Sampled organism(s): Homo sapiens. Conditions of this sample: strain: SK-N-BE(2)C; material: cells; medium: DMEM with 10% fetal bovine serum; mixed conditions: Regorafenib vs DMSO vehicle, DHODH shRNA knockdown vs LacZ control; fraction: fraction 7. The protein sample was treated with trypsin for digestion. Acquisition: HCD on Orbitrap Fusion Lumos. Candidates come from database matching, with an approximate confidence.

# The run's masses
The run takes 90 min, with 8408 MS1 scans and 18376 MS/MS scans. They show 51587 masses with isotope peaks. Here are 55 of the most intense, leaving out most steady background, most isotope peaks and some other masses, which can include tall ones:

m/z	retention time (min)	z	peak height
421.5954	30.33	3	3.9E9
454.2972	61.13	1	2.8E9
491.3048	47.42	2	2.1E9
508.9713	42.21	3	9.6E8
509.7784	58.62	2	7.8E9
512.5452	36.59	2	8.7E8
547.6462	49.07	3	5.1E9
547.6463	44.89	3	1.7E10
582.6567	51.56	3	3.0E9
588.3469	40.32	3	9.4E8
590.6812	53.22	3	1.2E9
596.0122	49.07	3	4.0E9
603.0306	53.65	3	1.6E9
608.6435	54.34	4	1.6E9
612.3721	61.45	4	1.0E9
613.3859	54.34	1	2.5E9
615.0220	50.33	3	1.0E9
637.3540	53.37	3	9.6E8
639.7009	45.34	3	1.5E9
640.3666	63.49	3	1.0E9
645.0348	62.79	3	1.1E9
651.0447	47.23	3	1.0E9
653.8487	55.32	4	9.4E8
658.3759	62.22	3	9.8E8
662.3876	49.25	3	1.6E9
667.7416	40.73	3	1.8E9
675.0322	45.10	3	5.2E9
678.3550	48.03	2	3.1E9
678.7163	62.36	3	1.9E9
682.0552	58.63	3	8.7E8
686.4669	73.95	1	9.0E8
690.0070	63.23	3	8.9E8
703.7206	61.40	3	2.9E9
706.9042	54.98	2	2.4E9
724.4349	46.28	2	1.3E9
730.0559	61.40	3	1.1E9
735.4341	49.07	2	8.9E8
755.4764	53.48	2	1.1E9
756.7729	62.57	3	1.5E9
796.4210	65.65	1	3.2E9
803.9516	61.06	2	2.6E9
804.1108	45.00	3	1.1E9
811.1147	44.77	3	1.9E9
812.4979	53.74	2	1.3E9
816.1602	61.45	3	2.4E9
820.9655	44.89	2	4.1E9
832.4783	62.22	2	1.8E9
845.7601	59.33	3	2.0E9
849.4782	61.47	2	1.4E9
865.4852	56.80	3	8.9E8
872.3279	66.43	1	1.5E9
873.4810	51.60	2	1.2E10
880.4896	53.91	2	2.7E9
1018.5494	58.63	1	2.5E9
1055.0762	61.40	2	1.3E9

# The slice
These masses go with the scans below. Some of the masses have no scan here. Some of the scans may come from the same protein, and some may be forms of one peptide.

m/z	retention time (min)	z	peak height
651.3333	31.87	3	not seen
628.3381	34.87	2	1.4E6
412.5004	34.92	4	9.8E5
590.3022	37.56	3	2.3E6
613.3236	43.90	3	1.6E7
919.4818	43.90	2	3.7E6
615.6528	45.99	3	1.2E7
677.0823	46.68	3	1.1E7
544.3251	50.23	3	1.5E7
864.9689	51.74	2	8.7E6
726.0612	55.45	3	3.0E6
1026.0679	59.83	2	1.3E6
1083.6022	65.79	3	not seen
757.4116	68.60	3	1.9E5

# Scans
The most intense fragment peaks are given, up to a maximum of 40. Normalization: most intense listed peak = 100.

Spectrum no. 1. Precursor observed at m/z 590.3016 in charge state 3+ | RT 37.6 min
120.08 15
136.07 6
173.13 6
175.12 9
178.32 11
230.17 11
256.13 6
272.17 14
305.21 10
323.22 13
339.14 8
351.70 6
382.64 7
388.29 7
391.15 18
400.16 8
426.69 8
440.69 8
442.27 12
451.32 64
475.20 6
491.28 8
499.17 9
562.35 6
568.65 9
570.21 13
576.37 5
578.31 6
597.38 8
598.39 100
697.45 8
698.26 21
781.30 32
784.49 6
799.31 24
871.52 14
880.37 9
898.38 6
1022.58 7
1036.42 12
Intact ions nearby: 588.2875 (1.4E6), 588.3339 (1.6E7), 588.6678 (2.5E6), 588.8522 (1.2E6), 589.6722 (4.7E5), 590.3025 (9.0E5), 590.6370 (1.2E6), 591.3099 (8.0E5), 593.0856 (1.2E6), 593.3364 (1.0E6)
Interpreted peaks:
y2+: 598.39
y1+: 451.32
b7-H2O+: 781.30
b7+: 799.31
b6+: 698.26
b7-H2O++: 391.15
Imm-F: 120.08
y5+: 871.52
b5+: 570.21
intact tag: 305.21
b4+: 499.17
b8-H2O+: 880.37
b7++: 400.16
b3+: 339.14
b8-H2O++: 440.69
y3+: 697.45
y4+: 784.49
b8+: 898.38
Peptide candidates:
  NSHC[+57.0215]AQTVSSVFK[+304.2071] 0.99
From: HEAT repeat-containing protein 1 (HEATR1, Q9H583)

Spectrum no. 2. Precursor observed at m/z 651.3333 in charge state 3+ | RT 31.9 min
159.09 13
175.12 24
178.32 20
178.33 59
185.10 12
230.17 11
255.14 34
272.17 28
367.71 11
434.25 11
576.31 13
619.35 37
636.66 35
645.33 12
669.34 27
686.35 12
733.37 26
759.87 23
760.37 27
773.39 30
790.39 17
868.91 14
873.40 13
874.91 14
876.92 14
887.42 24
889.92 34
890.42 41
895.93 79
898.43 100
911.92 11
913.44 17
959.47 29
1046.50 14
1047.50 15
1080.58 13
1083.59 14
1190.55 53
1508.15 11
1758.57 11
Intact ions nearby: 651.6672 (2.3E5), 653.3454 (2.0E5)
Interpreted peaks:
y11+: 1190.55
y2-NH3+: 255.14
y7+: 773.39
y8+: 959.47
y2+: 272.17
b10++: 669.34
y14++ 13C: 760.37
b11++: 733.37
y1+: 175.12
y14++: 759.87
b12++: 790.39
y9+ 13C: 1047.50
y9+: 1046.50
Imm-W: 159.09
y6+: 686.35
p-H2O+++: 645.33
b1+: 434.25
Peptide candidates:
  [+304.2071]-EGTR[+14.0157]GSSWSAQNTPR 0.85
From: Protein virilizer homolog (VIRMA, Q69YN4)

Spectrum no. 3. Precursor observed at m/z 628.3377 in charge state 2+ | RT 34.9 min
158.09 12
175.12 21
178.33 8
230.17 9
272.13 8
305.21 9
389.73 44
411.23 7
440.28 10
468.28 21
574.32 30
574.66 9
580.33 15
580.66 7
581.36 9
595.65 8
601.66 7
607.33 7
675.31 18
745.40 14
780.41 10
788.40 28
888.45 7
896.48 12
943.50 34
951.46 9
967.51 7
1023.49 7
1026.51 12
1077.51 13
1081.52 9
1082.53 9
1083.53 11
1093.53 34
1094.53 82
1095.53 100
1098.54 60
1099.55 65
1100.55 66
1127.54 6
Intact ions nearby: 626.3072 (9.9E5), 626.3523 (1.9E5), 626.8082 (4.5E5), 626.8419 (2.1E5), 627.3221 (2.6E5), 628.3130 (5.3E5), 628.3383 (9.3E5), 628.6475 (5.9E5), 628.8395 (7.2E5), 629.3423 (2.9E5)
Interpreted peaks:
y10+: 788.40
b1+: 468.28
y1+: 175.12
y9+: 675.31
y1-NH3+: 158.09
b7+: 896.48
a1+: 440.28
b2+: 581.36
intact tag: 305.21
y3-NH3+: 272.13
b8+: 967.51
Peptide candidates:
  [+304.2071]-YLGGSGGAGGR 0.99
From: Sterile alpha motif domain-containing protein 1 (SAMD1, Q6SPF0)

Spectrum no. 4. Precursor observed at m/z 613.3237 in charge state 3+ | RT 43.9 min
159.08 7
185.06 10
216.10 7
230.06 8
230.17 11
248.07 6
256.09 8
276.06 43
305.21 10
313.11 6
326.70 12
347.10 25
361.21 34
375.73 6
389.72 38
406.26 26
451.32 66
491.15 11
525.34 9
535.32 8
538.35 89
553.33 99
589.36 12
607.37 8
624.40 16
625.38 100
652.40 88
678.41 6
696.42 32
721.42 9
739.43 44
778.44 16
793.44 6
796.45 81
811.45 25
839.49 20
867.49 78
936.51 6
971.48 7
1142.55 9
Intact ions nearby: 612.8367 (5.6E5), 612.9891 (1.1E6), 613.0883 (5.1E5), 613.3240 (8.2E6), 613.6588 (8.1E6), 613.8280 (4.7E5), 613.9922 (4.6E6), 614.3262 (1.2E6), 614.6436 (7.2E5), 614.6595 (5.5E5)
Interpreted peaks:
y3+: 625.38
b2+: 553.33
y2+: 538.35
b3+: 652.40
b5+: 796.45
b6+: 867.49
y1+: 451.32
b4+: 739.43
internal C[+57.0215]D: 276.06
y4+: 696.42
b1+: 406.26
y5+: 811.45
internal AC[+57.0215]D: 347.10
a6+: 839.49
a3+: 624.40
b5-H2O+: 778.44
intact tag: 305.21
b8+: 1142.55
b4-H2O+: 721.42
a2+: 525.34
y3-H2O+: 607.37
b2-H2O+: 535.32
y6+: 971.48
internal AS: 159.08
internal SGA: 216.10
y4-H2O+: 678.41
y5-H2O+: 793.44
internal C[+57.0215]D-CO: 248.07
Peptide candidates:
  [+304.2071]-TFVSGAC[+57.0215]DASSK[+304.2071] 0.99
From: Guanine nucleotide-binding protein subunit beta-4 (GNB4, Q9HAV0)

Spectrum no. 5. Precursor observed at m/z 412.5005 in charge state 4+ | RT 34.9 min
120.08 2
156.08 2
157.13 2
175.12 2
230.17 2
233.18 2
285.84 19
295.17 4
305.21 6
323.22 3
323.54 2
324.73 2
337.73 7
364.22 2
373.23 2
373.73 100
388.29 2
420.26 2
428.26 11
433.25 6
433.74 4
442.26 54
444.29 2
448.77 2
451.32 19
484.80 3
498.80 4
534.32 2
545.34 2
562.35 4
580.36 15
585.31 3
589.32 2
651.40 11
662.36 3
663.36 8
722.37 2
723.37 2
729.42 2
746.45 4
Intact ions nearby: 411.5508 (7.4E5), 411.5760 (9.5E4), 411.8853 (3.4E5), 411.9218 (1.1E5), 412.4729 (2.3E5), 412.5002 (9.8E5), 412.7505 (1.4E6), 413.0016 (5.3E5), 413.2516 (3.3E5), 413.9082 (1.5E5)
Interpreted peaks:
b4++: 373.73
b5++: 442.26
y1+: 451.32
y2+: 580.36
y3+: 651.40
b5-H2O++: 433.25
intact tag: 305.21
b5+++: 295.17
b4+: 746.45
b6++: 498.80
y2-H2O+: 562.35
b5-NH3++: 433.74
b4-NH3+: 729.42
b7++: 534.32
Peptide candidates:
  [+304.2071]-RLGDHLAEK[+304.2071] 0.99
From: Protein virilizer homolog (VIRMA, Q69YN4)

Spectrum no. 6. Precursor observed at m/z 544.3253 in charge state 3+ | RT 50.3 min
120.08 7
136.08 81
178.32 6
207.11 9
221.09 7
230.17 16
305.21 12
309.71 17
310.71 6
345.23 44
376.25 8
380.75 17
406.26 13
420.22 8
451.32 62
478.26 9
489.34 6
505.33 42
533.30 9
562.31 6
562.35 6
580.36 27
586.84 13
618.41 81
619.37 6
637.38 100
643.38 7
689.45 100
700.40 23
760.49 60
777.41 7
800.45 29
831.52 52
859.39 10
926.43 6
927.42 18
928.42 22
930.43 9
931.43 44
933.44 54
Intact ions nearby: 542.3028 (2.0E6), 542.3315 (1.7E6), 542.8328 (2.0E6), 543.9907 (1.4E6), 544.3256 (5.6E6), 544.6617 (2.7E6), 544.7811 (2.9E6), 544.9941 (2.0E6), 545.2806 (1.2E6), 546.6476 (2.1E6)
Interpreted peaks:
b4+: 689.45
y3+: 637.38
Imm-Y: 136.08
b3+: 618.41
y1+: 451.32
b5+: 760.49
b6+: 831.52
b2+: 505.33
y4+: 800.45
y2+: 580.36
b1+: 406.26
intact tag: 305.21
internal YG: 221.09
y3-H2O+: 619.37
y2-H2O+: 562.35
Peptide candidates:
  [+304.2071]-TVLAAAYGEK[+304.2071] 0.99
From: HEAT repeat-containing protein 1 (HEATR1, Q9H583)

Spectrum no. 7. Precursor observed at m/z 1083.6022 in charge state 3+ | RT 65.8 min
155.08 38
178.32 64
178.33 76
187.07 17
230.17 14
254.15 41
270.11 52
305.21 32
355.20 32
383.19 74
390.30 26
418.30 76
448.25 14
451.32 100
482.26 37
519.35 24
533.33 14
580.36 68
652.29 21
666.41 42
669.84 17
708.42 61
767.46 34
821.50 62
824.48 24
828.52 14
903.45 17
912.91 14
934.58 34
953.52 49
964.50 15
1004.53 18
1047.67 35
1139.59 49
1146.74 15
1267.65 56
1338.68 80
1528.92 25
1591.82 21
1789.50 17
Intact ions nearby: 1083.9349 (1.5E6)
Interpreted peaks:
y1+: 451.32
b10+: 1338.68
b1+: 418.30
internal PGVE: 383.19
y2+: 580.36
y4+: 821.50
y3+: 708.42
b9+: 1267.65
internal PGD: 270.11
b6+: 953.52
b8+: 1139.59
b3+: 666.41
internal PGV: 254.15
internal PG: 155.08
internal PGDIV: 482.26
y6+: 1047.67
b4+: 767.46
y5+: 934.58
intact tag: 305.21
a1+: 390.30
y11+: 1528.92
b2+: 519.35
b5+: 824.48
b13+: 1591.82
internal GE: 187.07
y7+: 1146.74
Peptide candidates:
  [+304.2071]-ITFTGEADQAPGVEPGDIVLLLQEK[+304.2071] 0.99
From: DnaJ homolog subfamily A member 2 (DNAJA2, O60884)

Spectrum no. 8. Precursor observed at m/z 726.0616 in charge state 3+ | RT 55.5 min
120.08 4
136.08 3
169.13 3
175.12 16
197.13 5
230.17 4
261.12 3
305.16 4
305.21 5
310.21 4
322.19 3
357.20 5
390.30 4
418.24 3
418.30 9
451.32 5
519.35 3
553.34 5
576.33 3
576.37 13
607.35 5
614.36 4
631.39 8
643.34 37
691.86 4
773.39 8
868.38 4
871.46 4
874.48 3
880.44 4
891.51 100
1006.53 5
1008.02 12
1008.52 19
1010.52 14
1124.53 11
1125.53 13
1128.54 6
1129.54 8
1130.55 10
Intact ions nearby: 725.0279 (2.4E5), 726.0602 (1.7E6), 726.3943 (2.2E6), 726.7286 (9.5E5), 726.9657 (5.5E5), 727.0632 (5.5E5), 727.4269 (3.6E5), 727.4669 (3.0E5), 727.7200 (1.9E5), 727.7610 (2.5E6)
Interpreted peaks:
y7+: 891.51
b9++: 643.34
y1+: 175.12
b3+: 576.37
b1+: 418.30
b11++: 773.39
y5+: 631.39
y8+: 1006.53
intact tag: 305.21
internal PV: 197.13
internal PVL: 310.21
y5-NH3+: 614.36
y2-NH3+: 305.16
a1+: 390.30
b13++: 871.46
b10++: 691.86
Imm-F: 120.08
y3-NH3+: 418.24
internal PY: 261.12
b2+: 519.35
Imm-Y: 136.08
y7-NH3+: 874.48
internal PV-CO: 169.13
y2+: 322.19
Peptide candidates:
  [+304.2071]-ITGPPERDDPYPVLFR 0.99
From: Protein virilizer homolog (VIRMA, Q69YN4)

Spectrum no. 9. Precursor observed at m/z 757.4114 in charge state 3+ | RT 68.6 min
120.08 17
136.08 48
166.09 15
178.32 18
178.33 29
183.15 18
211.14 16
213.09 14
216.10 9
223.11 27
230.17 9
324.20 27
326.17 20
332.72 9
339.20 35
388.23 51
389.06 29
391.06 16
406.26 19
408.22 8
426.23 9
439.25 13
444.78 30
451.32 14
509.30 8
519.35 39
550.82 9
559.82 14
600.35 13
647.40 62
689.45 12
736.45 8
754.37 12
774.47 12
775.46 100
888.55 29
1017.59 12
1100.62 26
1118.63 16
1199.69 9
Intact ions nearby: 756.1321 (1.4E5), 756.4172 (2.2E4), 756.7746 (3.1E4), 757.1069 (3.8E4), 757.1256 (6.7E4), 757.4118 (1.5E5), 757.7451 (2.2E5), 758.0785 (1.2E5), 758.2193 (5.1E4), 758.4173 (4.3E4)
Interpreted peaks:
b4+: 775.46
b3+: 647.40
Imm-Y: 136.08
b2+: 519.35
internal PLQ: 339.20
b5+: 888.55
b7-H2O+: 1100.62
b1+: 406.26
internal PL-CO: 183.15
Imm-F: 120.08
internal PL: 211.14
b7+: 1118.63
y1+: 166.09
y6+: 754.37
b6+: 1017.59
b8-H2O+: 1199.69
internal QS: 216.10
internal PLQS: 426.23
Peptide candidates:
  [+304.2071]-TIQQLETVLGEPLQSYF 0.99
From: HEAT repeat-containing protein 1 (HEATR1, Q9H583)

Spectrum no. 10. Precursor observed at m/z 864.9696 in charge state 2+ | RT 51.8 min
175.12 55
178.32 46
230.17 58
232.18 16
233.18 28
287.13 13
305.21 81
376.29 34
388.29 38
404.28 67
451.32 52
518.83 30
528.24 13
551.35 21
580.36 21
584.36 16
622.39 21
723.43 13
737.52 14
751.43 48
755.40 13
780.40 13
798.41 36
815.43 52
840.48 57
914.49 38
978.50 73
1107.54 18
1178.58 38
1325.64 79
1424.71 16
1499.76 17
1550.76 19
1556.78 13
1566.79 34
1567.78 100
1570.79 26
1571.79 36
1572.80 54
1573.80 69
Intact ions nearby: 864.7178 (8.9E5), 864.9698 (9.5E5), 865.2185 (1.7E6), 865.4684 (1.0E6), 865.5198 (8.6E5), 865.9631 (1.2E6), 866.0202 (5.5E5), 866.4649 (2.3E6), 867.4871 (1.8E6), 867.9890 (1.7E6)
Interpreted peaks:
intact tag: 305.21
y12+: 1325.64
y9+: 978.50
b1+: 404.28
y1+: 175.12
y8+: 815.43
b4+: 751.43
y11+: 1178.58
b5+: 914.49
y8-NH3+: 798.41
a1+: 376.29
b2+: 551.35
b3+: 622.39
y10+: 1107.54
a4+: 723.43
internal PGSSAQ: 528.24
internal SAQ: 287.13
Peptide candidates:
  [+304.2071]-VFAEYPGSSAQLR 0.90
From: HEAT repeat-containing protein 1 (HEATR1, Q9H583)

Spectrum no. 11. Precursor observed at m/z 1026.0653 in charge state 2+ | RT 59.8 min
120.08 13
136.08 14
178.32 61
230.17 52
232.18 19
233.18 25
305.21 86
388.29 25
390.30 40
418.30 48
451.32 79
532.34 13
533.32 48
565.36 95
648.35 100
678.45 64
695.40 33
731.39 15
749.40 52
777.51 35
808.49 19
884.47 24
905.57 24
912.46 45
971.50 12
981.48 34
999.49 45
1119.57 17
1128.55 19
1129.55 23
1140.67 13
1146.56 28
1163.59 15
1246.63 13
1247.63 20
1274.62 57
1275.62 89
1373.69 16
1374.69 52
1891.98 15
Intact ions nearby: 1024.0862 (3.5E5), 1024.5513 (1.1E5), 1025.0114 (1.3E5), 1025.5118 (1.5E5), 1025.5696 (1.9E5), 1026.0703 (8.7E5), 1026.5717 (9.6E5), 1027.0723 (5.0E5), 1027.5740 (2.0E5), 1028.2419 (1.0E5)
Interpreted peaks:
b3+: 648.35
y2+: 565.36
b8+ 13C: 1275.62
intact tag: 305.21
y1+: 451.32
y3+: 678.45
b8+: 1274.62
b4+: 749.40
b2+: 533.32
b1+: 418.30
b6+: 999.49
b5+: 912.46
a1+: 390.30
y4+: 777.51
b6-H2O+: 981.48
b7+: 1146.56
a5+: 884.47
y5+: 905.57
b7-H2O+ 13C: 1129.55
a8+ 13C: 1247.63
b7-H2O+: 1128.55
b9+: 1373.69
b4-H2O+: 731.39
Imm-Y: 136.08
a8+: 1246.63
Imm-F: 120.08
a6+: 971.50
Peptide candidates:
  [+304.2071]-LDDTYSFQVINK[+304.2071] 0.99
From: HEAT repeat-containing protein 1 (HEATR1, Q9H583)

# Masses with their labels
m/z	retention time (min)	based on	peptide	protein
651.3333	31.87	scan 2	[+304.2071]-EGTR[+14.0157]GSSWSAQNTPR	VIRMA
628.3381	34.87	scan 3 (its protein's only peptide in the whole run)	[+304.2071]-YLGGSGGAGGR	SAMD1 (rests on one peptide)
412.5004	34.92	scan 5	[+304.2071]-RLGDHLAEK[+304.2071]	VIRMA
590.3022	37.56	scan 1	NSHC[+57.0215]AQTVSSVFK[+304.2071]	HEATR1
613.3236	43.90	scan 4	[+304.2071]-TFVSGAC[+57.0215]DASSK[+304.2071]	GNB4
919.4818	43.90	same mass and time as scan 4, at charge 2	[+304.2071]-TFVSGAC[+57.0215]DASSK[+304.2071]	GNB4
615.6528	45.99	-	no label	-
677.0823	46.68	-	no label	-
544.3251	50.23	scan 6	[+304.2071]-TVLAAAYGEK[+304.2071]	HEATR1
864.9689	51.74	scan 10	[+304.2071]-VFAEYPGSSAQLR	HEATR1
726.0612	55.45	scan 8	[+304.2071]-ITGPPERDDPYPVLFR	VIRMA
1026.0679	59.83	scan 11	[+304.2071]-LDDTYSFQVINK[+304.2071]	HEATR1
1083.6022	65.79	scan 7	[+304.2071]-ITFTGEADQAPGVEPGDIVLLLQEK[+304.2071]	DNAJA2
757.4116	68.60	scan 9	[+304.2071]-TIQQLETVLGEPLQSYF	HEATR1

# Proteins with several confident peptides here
- Scans 1, 6, 9, 10 and 11: 5 peptides of HEAT repeat-containing protein 1 (HEATR1, Q9H583). These scans cover residues 202-214, 1140-1152, 1337-1348, 1427-1436 and 2128-2144 of its 2144 residues.
- Scans 2, 5 and 8: 3 peptides of Protein virilizer homolog (VIRMA, Q69YN4). These scans cover residues 568-576, 659-674 and 1720-1734 of its 1812 residues.